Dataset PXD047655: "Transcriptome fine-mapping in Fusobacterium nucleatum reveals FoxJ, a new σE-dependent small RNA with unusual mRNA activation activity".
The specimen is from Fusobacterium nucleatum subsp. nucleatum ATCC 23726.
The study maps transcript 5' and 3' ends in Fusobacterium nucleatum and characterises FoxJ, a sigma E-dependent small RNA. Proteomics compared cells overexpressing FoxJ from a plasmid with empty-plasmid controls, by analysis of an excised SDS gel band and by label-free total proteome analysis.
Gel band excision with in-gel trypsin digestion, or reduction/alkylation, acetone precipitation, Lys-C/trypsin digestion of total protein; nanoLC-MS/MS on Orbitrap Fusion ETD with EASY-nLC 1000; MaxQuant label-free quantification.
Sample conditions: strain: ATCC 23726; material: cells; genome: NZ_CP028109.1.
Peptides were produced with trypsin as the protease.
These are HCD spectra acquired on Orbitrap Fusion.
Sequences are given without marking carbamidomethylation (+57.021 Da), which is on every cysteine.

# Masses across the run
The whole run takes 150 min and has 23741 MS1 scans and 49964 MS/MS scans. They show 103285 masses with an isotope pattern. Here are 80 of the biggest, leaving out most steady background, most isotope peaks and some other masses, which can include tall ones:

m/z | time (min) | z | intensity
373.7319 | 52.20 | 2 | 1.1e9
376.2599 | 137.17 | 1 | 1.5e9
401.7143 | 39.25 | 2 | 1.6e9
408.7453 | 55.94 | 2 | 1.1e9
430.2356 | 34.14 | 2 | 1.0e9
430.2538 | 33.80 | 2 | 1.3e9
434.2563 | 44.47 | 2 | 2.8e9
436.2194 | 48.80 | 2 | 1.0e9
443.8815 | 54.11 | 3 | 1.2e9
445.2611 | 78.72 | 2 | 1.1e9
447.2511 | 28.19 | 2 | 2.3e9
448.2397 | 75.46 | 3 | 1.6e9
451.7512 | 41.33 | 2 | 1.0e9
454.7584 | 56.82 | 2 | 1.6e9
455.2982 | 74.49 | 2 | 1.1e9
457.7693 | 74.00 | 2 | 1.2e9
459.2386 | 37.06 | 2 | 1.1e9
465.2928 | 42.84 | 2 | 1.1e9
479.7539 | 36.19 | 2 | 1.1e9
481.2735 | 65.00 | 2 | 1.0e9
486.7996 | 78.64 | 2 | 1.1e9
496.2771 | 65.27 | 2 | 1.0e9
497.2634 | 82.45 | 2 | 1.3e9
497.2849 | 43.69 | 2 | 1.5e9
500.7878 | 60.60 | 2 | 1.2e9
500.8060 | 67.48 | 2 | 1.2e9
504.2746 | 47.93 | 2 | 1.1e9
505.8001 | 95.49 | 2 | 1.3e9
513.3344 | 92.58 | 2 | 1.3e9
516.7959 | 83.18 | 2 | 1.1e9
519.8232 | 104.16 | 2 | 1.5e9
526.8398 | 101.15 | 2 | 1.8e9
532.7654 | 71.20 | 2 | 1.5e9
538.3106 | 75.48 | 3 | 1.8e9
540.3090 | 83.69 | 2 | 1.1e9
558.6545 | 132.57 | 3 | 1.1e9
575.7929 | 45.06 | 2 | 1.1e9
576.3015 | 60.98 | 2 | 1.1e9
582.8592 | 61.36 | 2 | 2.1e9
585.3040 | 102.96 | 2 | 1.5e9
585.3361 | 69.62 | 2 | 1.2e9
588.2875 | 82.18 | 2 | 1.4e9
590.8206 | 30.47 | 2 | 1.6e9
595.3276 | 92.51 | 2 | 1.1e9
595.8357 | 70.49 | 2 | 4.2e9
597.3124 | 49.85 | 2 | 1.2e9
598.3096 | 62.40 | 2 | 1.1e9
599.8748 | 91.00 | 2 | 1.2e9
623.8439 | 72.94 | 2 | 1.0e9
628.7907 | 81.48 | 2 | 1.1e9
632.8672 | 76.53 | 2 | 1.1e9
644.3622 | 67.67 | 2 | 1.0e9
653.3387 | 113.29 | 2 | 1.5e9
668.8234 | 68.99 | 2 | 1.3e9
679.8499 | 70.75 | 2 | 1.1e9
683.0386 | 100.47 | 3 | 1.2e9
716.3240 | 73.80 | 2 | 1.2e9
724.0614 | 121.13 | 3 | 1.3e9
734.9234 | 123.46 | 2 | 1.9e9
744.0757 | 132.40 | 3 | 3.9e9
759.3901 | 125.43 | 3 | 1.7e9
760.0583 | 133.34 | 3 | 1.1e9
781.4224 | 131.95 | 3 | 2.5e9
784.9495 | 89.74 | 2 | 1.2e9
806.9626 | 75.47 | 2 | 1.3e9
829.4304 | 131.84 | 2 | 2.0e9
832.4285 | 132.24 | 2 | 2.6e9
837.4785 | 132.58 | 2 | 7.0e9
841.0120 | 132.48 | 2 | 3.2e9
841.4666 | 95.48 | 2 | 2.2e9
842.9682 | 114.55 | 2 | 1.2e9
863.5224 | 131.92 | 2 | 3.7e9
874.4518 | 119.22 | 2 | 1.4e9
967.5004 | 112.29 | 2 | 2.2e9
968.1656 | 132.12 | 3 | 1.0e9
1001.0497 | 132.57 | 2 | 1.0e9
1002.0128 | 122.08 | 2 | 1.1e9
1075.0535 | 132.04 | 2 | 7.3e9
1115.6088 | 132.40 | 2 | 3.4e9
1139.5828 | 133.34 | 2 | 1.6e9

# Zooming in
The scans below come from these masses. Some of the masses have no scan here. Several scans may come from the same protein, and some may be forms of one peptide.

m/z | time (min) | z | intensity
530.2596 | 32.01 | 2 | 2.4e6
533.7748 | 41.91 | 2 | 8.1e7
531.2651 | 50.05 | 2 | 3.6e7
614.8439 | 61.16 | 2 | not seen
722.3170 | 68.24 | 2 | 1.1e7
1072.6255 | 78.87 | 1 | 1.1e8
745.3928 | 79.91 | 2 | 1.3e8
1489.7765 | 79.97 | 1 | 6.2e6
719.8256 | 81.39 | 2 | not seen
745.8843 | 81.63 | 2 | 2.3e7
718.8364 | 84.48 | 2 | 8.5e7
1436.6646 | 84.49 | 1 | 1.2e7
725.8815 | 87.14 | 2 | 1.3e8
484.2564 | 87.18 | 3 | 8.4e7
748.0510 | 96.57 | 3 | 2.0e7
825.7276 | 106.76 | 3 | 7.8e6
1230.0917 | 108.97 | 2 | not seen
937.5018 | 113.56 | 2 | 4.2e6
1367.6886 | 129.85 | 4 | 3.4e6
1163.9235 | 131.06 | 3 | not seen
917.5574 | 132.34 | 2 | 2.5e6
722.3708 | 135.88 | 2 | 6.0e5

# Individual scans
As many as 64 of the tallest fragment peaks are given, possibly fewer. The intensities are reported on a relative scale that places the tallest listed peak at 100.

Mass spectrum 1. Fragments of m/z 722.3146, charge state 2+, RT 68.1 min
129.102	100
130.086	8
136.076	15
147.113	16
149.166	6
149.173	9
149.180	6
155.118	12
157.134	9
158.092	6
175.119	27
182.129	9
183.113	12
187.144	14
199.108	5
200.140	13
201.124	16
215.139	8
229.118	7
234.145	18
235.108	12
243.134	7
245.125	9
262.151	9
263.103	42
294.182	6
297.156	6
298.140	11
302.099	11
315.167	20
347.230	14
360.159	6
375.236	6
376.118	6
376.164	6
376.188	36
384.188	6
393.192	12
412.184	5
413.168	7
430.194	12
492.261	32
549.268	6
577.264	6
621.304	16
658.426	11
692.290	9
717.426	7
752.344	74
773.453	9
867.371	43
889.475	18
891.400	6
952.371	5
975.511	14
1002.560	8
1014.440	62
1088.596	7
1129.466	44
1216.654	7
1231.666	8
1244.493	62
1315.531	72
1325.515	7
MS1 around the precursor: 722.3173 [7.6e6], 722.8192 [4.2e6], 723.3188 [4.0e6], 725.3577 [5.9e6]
Annotation: 158.092 -> y1-NH3 | 175.119 -> y1 | 182.129 -> b2-H2O | 183.113 -> b2-NH3 | 200.140 -> b2 | 201.124 -> int EV-CO | 229.118 -> int EV | 235.108 -> int DF-CO | 245.125 -> y2-NH3 | 262.151 -> y2 | 263.103 -> int DF | 297.156 -> b3-H2O | 298.140 -> b3-NH3 | 302.099 -> int ADD | 315.167 -> b3 | 360.159 -> int MEV | 376.118 -> int DME | 376.164 -> y3-NH3 | 393.192 -> y3 | 412.184 -> b4-H2O | 413.168 -> b4-NH3 | 430.194 -> b4 | 492.261 -> y4 | 549.268 -> a5 | 577.264 -> b5 | 621.304 -> y5 | 692.290 -> b6 | 752.344 -> y6 | 867.371 -> y7 | 952.371 -> b8 | 1014.440 -> y8 | 1129.466 -> y9 | 1244.493 -> y10 | 1315.531 -> y11
Proposed sequence: KADDFDMEVMSR, 99%
From: DNA polymerase III PolC-type (polC, D5RFY0)

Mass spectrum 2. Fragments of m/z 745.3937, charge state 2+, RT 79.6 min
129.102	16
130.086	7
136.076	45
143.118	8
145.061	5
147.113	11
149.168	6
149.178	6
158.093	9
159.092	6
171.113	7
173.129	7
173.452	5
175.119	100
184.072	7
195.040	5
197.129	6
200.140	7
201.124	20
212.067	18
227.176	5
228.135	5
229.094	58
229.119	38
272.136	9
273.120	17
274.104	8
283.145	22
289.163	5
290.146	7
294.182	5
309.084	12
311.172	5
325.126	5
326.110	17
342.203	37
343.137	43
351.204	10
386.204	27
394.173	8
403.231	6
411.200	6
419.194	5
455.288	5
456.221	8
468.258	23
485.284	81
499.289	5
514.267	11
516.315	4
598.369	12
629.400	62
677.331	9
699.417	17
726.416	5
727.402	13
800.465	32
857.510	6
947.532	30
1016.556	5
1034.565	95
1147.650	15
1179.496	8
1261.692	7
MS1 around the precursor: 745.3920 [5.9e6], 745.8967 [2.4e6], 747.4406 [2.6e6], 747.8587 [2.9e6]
Annotation: 158.093 -> y1-NH3 | 173.129 -> int IS-CO | 175.119 -> y1 | 197.129 -> int PV | 200.140 -> int NI-CO | 201.124 -> int IS | 212.067 -> b2-NH3 | 228.135 -> int NI | 229.094 -> b2 | 272.136 -> y2-NH3 | 289.163 -> y2 | 311.172 -> int PVN | 325.126 -> b3-H2O | 326.110 -> b3-NH3 | 343.137 -> b3 | 456.221 -> b4 | 468.258 -> y4-NH3 | 485.284 -> y4 | 598.369 -> y5 | 699.417 -> y6 | 800.465 -> y7 | 947.532 -> y8 | 1016.556 -> y9-H2O | 1034.565 -> y9 | 1147.650 -> y10 | 1261.692 -> y11
Proposed sequence: NNNISFTTIPVNR, 99%
From: Pyridoxamine 5'-phosphate oxidase family protein (pdxH, D5RES8)
Likely also present: FYGDNTDYYGFK, 2+, precursor 745.32. Ions: 147.113 -> y1 | 294.182 -> y2 | 351.204 -> y3 | 514.267 -> y4 | 677.331 -> y5 | 1179.496 -> y10

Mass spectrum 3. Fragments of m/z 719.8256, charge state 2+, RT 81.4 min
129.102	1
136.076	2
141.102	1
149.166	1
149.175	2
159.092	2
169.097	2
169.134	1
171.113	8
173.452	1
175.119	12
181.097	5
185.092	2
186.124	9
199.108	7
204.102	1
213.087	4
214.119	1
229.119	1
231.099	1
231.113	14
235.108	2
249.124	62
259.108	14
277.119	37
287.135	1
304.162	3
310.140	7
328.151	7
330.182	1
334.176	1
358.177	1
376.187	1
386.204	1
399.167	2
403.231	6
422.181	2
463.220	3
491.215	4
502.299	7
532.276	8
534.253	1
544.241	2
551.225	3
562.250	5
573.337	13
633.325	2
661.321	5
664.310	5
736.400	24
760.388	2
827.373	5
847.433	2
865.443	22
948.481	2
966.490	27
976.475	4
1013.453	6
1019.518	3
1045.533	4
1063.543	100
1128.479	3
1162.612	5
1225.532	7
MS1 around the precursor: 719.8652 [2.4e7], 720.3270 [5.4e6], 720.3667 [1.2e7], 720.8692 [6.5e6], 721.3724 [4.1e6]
Annotation: 136.076 -> Imm-Y | 159.092 -> Imm-W | 175.119 -> y1 | 186.124 -> a2 | 214.119 -> b2 | 422.181 -> y3 | 551.225 -> y4 | 664.310 -> y5 | 827.373 -> y6 | 1013.453 -> y7 | 1128.479 -> y8 | 1225.532 -> y9
Proposed sequence: NVPDWYIESCR, 90%
From: DNA polymerase III PolC-type (polC, D5RFY0)
Likely also present: EFVPTEYAVVER, 2+, precursor 719.87. Ions: 277.119 -> b2 | 304.162 -> y2 | 376.187 -> b3 | 403.231 -> y3 | 502.299 -> y4 | 573.337 -> y5 | 736.400 -> y6 | 865.443 -> y7 | 966.490 -> y8 | 1063.543 -> y9 | 1162.612 -> y10

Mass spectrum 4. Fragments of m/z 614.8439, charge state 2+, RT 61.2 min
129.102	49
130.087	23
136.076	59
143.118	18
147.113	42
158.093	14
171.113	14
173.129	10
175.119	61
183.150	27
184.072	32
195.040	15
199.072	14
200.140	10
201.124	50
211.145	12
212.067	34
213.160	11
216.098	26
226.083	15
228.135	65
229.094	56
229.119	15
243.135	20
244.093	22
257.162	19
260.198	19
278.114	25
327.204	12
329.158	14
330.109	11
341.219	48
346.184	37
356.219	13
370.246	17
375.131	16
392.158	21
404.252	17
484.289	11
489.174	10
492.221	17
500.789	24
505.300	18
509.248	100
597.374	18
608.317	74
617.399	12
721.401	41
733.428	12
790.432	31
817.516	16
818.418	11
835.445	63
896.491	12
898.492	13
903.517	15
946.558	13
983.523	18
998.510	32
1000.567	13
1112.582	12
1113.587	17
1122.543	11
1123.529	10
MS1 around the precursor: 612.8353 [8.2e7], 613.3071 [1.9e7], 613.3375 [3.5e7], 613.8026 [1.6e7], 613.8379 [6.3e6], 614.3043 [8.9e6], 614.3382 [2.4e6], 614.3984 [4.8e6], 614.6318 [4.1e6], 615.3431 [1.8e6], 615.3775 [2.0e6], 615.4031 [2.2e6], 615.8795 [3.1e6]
Annotation: 129.102 -> y1-H2O | 130.087 -> y1-NH3 | 147.113 -> y1 | 201.124 -> a2 | 229.119 -> b2 | 260.198 -> y2 | 500.789 -> y9^2 | 790.432 -> y7 | 903.517 -> y8 | 1000.567 -> y9
Proposed sequence: DIPLADKDTLK, 99%
From: DNA polymerase III PolC-type (polC, D5RFY0)
Likely also present: NNYNLVYGGGR, 2+, precursor 613.80. Ions: 175.119 -> y1 | 229.094 -> b2 | 346.184 -> y4 | 392.158 -> b3 | 509.248 -> y5 | 608.317 -> y6 | 721.401 -> y7 | 835.445 -> y8 | 998.510 -> y9

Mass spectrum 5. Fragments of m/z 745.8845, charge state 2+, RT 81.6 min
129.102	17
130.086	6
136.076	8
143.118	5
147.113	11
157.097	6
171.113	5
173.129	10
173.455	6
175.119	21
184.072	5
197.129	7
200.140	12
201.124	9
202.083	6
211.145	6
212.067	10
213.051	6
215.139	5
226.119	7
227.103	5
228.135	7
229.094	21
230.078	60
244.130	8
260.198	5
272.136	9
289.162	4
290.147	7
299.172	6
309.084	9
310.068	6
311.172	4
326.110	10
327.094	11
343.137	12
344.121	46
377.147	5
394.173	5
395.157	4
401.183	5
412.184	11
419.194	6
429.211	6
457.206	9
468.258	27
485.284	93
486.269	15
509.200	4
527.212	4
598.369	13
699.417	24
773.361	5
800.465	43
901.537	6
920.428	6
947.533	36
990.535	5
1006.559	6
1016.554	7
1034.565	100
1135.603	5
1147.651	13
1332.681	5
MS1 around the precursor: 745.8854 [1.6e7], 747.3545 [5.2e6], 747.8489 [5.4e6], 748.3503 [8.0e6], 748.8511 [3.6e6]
Annotation: 173.129 -> int IS-CO | 175.119 -> y1 | 197.129 -> int PV | 200.140 -> int NI-CO | 201.124 -> int IS | 202.083 -> a2 | 211.145 -> int IP | 212.067 -> b2-H2O | 213.051 -> b2-NH3 | 215.139 -> int TI | 228.135 -> int NI | 230.078 -> b2 | 272.136 -> y2-NH3 | 289.162 -> y2 | 311.172 -> int PVN | 326.110 -> b3-H2O | 327.094 -> b3-NH3 | 344.121 -> b3 | 429.211 -> a4 | 457.206 -> b4 | 468.258 -> y4-NH3 | 485.284 -> y4 | 527.212 -> b5-NH3 | 598.369 -> y5 | 699.417 -> y6 | 800.465 -> y7 | 947.533 -> y8 | 1016.554 -> y9-H2O | 1034.565 -> y9 | 1147.651 -> y10
Proposed sequence: NN[Deamidated]NISFTTIPVNR, 45%; or N[Deamidated]NNISFTTIPVNR, 40%; or NNN[Deamidated]ISFTTIPVNR, 10%
From: Pyridoxamine 5'-phosphate oxidase family protein (pdxH, D5RES8)

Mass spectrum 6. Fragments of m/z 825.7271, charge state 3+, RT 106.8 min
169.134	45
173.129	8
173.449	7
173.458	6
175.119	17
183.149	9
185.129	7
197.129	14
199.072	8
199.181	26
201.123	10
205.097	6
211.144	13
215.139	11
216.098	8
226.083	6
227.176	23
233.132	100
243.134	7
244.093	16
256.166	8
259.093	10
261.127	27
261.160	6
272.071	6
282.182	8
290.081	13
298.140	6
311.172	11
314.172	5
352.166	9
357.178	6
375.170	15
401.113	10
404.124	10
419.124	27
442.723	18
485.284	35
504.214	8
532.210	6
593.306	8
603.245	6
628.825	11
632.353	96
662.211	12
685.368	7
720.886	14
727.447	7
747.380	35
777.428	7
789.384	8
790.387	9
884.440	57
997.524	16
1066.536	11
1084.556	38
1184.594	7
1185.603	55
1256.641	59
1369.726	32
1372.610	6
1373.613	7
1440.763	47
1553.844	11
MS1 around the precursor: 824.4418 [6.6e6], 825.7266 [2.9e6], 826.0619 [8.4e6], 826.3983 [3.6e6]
Annotation: 173.129 -> int SI-CO | 175.119 -> y1 | 185.129 -> int IA | 197.129 -> b2-CH4SO | 201.123 -> int SI | 215.139 -> int EI-CO | 216.098 -> int NE-CO | 226.083 -> int NE-H2O | 233.132 -> a2 | 243.134 -> int EI | 244.093 -> int NE | 256.166 -> int ALA | 259.093 -> int EE | 261.127 -> b2 | 272.071 -> int EC-H2O | 290.081 -> int EC | 311.172 -> b3-CH4SO | 314.172 -> int EIA | 357.178 -> int INE | 375.170 -> b3 | 401.113 -> int ECE-H2O | 404.124 -> int NEC | 419.124 -> int ECE | 442.723 -> y7^2 | 485.284 -> y4 | 504.214 -> b4 | 532.210 -> int CEEI | 593.306 -> y10^2 | 628.825 -> y11^2 | 632.353 -> y5 | 685.368 -> y12^2 | 720.886 -> y13^2 | 747.380 -> y6 | 777.428 -> y14^2 | 884.440 -> y7 | 997.524 -> y8 | 1066.536 -> y9-H2O | 1084.556 -> y9 | 1185.603 -> y10 | 1256.641 -> y11 | 1369.726 -> y12 | 1373.613 -> b12-H2O | 1440.763 -> y13 | 1553.844 -> y14
Proposed sequence: M[Oxidation]INECEEIALATSIHDFPNVR, 99%
From: Pyridoxamine 5'-phosphate oxidase family protein (pdxH, D5RES8)

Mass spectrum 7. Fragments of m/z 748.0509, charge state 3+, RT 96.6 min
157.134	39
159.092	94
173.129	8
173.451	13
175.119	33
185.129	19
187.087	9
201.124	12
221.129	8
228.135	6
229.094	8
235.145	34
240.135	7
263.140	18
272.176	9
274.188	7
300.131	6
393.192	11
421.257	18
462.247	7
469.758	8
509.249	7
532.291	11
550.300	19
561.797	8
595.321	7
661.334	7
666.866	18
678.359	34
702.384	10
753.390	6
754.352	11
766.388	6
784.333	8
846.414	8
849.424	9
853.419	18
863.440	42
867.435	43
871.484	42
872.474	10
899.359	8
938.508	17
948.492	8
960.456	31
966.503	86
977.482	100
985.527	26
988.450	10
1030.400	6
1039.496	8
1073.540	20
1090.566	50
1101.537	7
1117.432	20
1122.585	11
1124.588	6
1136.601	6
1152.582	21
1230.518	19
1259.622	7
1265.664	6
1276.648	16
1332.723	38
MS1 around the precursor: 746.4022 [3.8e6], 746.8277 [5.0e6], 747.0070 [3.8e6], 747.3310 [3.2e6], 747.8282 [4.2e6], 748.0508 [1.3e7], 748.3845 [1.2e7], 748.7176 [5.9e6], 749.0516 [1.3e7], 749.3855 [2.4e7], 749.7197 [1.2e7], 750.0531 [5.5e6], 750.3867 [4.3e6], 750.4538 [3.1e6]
Annotation: 159.092 -> Imm-W | 173.129 -> a2 | 175.119 -> y1 | 201.124 -> b2 | 228.135 -> int LN | 229.094 -> int NN | 240.135 -> b3-H2O | 274.188 -> y2 | 300.131 -> int NNA | 421.257 -> y3 | 532.291 -> y4-H2O | 550.300 -> y4 | 595.321 -> b6 | 661.334 -> y5-NH3 | 678.359 -> y5 | 753.390 -> b8 | 846.414 -> y7-NH3 | 849.424 -> b9-H2O | 863.440 -> y7 | 867.435 -> b9 | 938.508 -> a10 | 948.492 -> b10-H2O | 960.456 -> y8-NH3 | 966.503 -> b10 | 977.482 -> y8 | 1073.540 -> y9-NH3 | 1090.566 -> y9 | 1124.588 -> a11 | 1152.582 -> b11 | 1259.622 -> y10-NH3 | 1265.664 -> b12 | 1276.648 -> y10
Proposed sequence: ISGLSHGTNVWLNNAQEFVR, 99%
From: DNA polymerase III PolC-type (polC, D5RFY0)

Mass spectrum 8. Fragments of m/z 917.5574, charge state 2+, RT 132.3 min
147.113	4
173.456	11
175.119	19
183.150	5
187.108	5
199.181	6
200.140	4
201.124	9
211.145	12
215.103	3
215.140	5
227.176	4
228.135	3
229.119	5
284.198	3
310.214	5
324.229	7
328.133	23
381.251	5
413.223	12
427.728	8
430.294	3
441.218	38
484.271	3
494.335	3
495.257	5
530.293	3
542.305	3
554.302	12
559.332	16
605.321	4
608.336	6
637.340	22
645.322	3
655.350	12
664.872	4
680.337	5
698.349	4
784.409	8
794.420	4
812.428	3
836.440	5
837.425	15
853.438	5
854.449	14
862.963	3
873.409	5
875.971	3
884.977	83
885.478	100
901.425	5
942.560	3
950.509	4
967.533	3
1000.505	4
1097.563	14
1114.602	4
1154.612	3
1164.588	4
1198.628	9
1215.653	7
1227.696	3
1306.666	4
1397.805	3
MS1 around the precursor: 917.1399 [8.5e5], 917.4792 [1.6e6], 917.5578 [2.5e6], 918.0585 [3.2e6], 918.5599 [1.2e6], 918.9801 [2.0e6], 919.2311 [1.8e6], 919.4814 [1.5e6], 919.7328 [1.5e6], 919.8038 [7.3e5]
Annotation: none made
Proposed sequence: none found

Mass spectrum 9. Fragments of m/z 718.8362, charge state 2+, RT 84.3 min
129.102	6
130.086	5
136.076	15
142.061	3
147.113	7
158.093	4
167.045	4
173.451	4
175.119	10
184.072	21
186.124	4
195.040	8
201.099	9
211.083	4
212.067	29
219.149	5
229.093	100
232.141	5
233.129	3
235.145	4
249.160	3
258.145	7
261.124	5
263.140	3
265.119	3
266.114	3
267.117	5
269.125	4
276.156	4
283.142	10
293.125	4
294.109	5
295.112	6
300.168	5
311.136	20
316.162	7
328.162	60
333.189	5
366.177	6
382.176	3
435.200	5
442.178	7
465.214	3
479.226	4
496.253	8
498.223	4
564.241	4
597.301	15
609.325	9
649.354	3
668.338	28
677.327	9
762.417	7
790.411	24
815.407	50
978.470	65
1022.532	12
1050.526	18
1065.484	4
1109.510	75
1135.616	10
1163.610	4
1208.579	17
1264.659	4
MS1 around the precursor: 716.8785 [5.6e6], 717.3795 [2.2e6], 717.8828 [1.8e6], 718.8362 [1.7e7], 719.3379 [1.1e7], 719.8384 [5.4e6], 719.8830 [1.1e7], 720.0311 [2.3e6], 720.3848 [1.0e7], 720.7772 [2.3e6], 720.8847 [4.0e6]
Annotation: 136.076 -> Imm-Y | 158.093 -> y1-NH3 | 175.119 -> y1 | 201.099 -> a2 | 211.083 -> b2-H2O | 212.067 -> b2-NH3 | 229.093 -> b2 | 232.141 -> y2 | 265.119 -> int TY | 267.117 -> int MY-CO | 295.112 -> int MY | 300.168 -> a3 | 311.136 -> b3-NH3 | 316.162 -> y3-NH3 | 328.162 -> b3 | 333.189 -> y3 | 382.176 -> int YFA | 442.178 -> b4-NH3 | 479.226 -> y4-NH3 | 496.253 -> y4 | 597.301 -> y5 | 668.338 -> y6 | 815.407 -> y7 | 978.470 -> y8 | 1109.510 -> y9 | 1208.579 -> y10
Proposed sequence: NNVMYFATYTGR, 99%
From: Pyridoxamine 5'-phosphate oxidase family protein (pdxH, D5RES8)

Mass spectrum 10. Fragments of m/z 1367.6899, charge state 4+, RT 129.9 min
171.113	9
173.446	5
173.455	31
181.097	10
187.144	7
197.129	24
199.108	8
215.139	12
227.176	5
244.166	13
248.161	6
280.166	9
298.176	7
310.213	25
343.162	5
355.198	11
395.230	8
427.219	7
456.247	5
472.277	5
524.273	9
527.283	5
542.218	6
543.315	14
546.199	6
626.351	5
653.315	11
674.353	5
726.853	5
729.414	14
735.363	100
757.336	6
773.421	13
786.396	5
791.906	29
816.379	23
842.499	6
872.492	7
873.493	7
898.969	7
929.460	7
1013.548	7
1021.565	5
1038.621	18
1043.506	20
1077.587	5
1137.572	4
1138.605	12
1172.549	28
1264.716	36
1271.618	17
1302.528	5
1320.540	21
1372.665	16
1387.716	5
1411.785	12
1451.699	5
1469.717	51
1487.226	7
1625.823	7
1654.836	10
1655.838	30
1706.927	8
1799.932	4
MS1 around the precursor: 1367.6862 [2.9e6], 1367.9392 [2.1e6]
Annotation: none made
Proposed sequence: no confident match

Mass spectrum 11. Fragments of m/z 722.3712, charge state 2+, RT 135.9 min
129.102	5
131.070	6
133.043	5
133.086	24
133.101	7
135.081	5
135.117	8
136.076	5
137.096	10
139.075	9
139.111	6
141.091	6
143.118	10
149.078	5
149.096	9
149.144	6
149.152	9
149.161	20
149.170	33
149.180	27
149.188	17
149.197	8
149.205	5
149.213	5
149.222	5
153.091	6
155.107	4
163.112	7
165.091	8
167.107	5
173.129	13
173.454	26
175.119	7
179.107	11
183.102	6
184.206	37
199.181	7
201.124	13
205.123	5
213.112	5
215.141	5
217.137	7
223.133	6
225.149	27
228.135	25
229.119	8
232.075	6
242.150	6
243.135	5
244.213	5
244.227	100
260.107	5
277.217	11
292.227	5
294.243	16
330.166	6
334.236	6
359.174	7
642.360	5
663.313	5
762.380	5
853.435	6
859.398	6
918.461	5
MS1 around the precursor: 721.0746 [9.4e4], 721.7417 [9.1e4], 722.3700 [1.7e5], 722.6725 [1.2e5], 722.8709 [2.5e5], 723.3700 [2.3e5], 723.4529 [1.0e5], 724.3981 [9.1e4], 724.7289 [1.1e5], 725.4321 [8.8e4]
Annotation: none made
Proposed sequence: no confident match

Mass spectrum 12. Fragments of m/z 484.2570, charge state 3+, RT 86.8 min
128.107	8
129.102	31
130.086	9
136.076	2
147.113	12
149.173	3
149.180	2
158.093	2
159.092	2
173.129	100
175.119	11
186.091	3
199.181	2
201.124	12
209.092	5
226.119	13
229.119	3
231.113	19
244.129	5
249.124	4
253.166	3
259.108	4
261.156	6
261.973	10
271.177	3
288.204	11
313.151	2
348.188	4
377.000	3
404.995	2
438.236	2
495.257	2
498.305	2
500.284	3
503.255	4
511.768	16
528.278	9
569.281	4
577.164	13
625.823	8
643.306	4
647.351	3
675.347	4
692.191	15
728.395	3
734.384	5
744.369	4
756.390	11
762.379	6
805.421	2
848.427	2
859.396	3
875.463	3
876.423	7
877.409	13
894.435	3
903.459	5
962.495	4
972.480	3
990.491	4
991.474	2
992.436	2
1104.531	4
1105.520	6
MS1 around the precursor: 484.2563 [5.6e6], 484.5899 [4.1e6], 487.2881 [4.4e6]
Annotation: 129.102 -> y1-H2O | 130.086 -> y1-NH3 | 147.113 -> y1 | 173.129 -> a2 | 201.124 -> b2 | 244.129 -> y2-NH3 | 261.156 -> y2 | 348.188 -> y3 | 495.257 -> y4 | 498.305 -> int LDLR | 503.255 -> y8-NH3^2 | 511.768 -> y8^2 | 528.278 -> int LREE | 569.281 -> y9^2 | 625.823 -> y10^2
Proposed sequence: SILDLREEFSNK, 99%
From: Pyridoxamine 5'-phosphate oxidase family protein (pdxH, D5RES8)

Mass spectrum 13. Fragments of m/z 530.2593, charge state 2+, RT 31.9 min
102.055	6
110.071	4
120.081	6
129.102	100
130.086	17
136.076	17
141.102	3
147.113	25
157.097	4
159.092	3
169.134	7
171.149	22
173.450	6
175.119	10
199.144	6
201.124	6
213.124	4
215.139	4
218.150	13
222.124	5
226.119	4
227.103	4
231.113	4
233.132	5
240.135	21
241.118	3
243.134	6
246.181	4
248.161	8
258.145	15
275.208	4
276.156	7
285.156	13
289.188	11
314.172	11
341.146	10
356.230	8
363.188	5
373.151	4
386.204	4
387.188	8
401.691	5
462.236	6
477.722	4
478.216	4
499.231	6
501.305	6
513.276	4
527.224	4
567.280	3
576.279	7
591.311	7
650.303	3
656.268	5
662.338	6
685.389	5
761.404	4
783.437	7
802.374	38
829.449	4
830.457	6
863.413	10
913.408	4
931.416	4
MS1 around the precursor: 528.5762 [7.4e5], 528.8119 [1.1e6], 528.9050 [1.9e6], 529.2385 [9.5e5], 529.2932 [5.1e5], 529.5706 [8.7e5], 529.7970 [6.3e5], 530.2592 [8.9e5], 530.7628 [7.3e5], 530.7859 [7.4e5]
Annotation: 102.055 -> Imm-E | 129.102 -> y1-H2O | 130.086 -> y1-NH3 | 147.113 -> y1 | 159.092 -> Imm-W | 240.135 -> b2-H2O | 241.118 -> b2-NH3 | 258.145 -> b2 | 276.156 -> y2 | 341.146 -> int PEN | 401.691 -> y6^2 | 462.236 -> y3 | 527.224 -> int PENW | 576.279 -> y4 | 656.268 -> int PENWE | 802.374 -> y6 | 913.408 -> b7 | 931.416 -> y7
Proposed sequence: KEPENWEK, 99%
From: DNA polymerase III PolC-type (polC, D5RFY0)

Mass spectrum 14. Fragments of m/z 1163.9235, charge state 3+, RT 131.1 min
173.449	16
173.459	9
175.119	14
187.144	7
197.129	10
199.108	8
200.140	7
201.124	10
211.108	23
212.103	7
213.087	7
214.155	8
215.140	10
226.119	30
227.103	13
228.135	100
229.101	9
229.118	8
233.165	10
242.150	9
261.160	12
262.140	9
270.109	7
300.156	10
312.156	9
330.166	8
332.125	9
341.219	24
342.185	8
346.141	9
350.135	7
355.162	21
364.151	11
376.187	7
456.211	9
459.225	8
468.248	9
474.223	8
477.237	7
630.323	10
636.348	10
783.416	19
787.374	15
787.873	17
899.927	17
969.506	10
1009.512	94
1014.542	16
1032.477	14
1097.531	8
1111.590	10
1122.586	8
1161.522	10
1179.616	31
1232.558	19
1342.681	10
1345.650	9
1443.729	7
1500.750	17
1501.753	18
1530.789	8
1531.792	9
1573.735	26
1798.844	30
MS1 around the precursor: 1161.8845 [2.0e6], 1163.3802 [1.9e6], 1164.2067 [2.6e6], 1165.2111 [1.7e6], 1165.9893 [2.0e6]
Annotation: 175.119 -> y1 | 233.165 -> a2 | 261.160 -> b2 | 300.156 -> int EIG | 312.156 -> int ESL-H2O | 330.166 -> int ESL | 355.162 -> int PEQ | 456.211 -> int TPEQ | 468.248 -> int PEQI | 636.348 -> y6 | 783.416 -> y7 | 1009.512 -> y9 | 1179.616 -> y11 | 1342.681 -> y12 | 1443.729 -> y13 | 1500.750 -> y14 | 1501.753 -> y14 isotope
Proposed sequence: IFSSTESLGVTPEQIGTEIGTYGIPEFGTGFVR, 90%
From: DNA polymerase III PolC-type (polC, D5RFY0)

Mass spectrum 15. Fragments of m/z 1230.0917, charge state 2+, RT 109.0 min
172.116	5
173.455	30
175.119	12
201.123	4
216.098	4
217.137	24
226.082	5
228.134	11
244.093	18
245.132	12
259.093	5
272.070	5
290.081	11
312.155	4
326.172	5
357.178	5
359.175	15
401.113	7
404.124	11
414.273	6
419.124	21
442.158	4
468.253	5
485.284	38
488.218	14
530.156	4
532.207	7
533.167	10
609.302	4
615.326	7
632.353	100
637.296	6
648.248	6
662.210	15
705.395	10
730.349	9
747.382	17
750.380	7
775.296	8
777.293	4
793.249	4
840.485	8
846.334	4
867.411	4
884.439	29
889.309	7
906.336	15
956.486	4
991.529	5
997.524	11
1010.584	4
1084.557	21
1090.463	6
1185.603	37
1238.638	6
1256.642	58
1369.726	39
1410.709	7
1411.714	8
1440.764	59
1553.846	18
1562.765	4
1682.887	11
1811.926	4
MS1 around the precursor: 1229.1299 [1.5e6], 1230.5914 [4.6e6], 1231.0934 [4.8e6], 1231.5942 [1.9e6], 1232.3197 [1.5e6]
Against scan 6, this peptide measures about 15.99 Da lighter. Recurring here: scan 6's y7, y8, y9, y10, y11, y12, y13 and y14. Moved by the same mass: that scan's b2 to 245.132, b3 to 359.175, b4 to 488.218.
Annotation: 175.119 -> y1 | 201.123 -> int SI | 216.098 -> int NE-CO | 217.137 -> a2 | 226.082 -> int NE-H2O | 228.134 -> int IN | 244.093 -> int NE | 245.132 -> b2 | 259.093 -> int EE | 272.070 -> int EC-H2O | 290.081 -> int EC | 357.178 -> int INE | 359.175 -> b3 | 401.113 -> int ECE-H2O | 404.124 -> int NEC | 419.124 -> int ECE | 468.253 -> y4-NH3 | 485.284 -> y4 | 488.218 -> b4 | 532.207 -> int CEEI | 533.167 -> int NECE | 615.326 -> y5-NH3 | 632.353 -> y5 | 648.248 -> b5 | 730.349 -> y6-NH3 | 747.382 -> y6 | 777.293 -> b6 | 867.411 -> y7-NH3 | 884.439 -> y7 | 889.309 -> b7-NH3 | 906.336 -> b7 | 997.524 -> y8 | 1084.557 -> y9 | 1090.463 -> b9 | 1185.603 -> y10 | 1238.638 -> y11-H2O | 1256.642 -> y11 | 1369.726 -> y12 | 1440.764 -> y13 | 1553.846 -> y14 | 1682.887 -> y15 | 1811.926 -> y16
Proposed sequence: MINECEEIALATSIHDFPNVR, 99%
From: Pyridoxamine 5'-phosphate oxidase family protein (pdxH, D5RES8)

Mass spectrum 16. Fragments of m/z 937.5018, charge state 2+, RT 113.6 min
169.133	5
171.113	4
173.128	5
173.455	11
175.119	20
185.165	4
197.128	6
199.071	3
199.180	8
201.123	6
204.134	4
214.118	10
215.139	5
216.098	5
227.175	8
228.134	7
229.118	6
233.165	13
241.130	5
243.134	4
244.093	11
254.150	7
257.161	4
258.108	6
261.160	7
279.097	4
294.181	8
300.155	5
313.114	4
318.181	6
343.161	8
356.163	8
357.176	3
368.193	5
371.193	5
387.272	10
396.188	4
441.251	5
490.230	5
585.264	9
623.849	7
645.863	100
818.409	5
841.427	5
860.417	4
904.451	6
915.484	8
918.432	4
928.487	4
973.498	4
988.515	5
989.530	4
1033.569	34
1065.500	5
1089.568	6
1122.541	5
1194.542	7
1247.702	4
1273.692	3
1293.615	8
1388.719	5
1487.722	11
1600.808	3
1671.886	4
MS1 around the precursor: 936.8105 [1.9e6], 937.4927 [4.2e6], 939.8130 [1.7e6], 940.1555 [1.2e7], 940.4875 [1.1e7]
Annotation: 175.119 -> y1 | 199.180 -> int LI-CO | 201.123 -> int ID-CO | 215.139 -> int EL-CO | 227.175 -> int LI | 229.118 -> int ID | 243.134 -> int EL | 257.161 -> y2-NH3 | 300.155 -> int PTT | 356.163 -> b3 | 387.272 -> y3 | 645.863 -> y11^2 | 841.427 -> b7 | 928.487 -> parent-H2O^2 | 1033.569 -> y9 | 1273.692 -> y11-NH3 | 1388.719 -> y12-NH3 | 1487.722 -> b13 | 1600.808 -> b14
Proposed sequence: [Gln->pyro-Glu]-QMLIDTRPTTFAELVR, 90%
From: DNA polymerase III PolC-type (polC, D5RFY0)

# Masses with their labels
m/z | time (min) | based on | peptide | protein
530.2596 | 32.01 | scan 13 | KEPENWEK | polC
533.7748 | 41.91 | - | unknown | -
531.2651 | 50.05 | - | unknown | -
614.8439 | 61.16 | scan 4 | DIPLADKDTLK | polC
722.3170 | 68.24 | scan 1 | KADDFDMEVMSR | polC
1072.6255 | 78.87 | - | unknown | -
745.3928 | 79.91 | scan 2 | NNNISFTTIPVNR | pdxH
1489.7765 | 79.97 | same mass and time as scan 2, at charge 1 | NNNISFTTIPVNR | pdxH
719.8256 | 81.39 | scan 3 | NVPDWYIESCR | polC
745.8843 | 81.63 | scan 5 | NN[Deamidated]NISFTTIPVNR (site uncertain) | pdxH
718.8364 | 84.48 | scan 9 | NNVMYFATYTGR | pdxH
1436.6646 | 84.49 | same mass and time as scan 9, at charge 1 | NNVMYFATYTGR | pdxH
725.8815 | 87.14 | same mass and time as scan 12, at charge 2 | SILDLREEFSNK | pdxH
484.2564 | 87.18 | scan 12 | SILDLREEFSNK | pdxH
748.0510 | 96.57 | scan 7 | ISGLSHGTNVWLNNAQEFVR | polC
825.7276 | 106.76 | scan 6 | M[Oxidation]INECEEIALATSIHDFPNVR | pdxH
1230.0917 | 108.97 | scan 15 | MINECEEIALATSIHDFPNVR | pdxH
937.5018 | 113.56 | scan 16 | [Gln->pyro-Glu]-QMLIDTRPTTFAELVR | polC
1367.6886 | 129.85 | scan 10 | unknown | -
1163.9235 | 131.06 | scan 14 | IFSSTESLGVTPEQIGTEIGTYGIPEFGTGFVR | polC
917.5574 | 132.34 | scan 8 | unknown | -
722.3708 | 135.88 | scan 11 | unknown | -

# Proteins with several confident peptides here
- Scans 1, 3, 4, 7, 13, 14 and 16: 7 peptides of DNA polymerase III PolC-type (polC, D5RFY0). These scans cover residues 1128-1207, 1251-1258, 1267-1277 and 1317-1328 of its 1454 residues.
- Scans 2, 5, 6, 9, 12 and 15: 4 peptides of Pyridoxamine 5'-phosphate oxidase family protein (pdxH, D5RES8). These scans cover residues 10-30, 40-51, 60-72 and 90-101 of its 140 residues.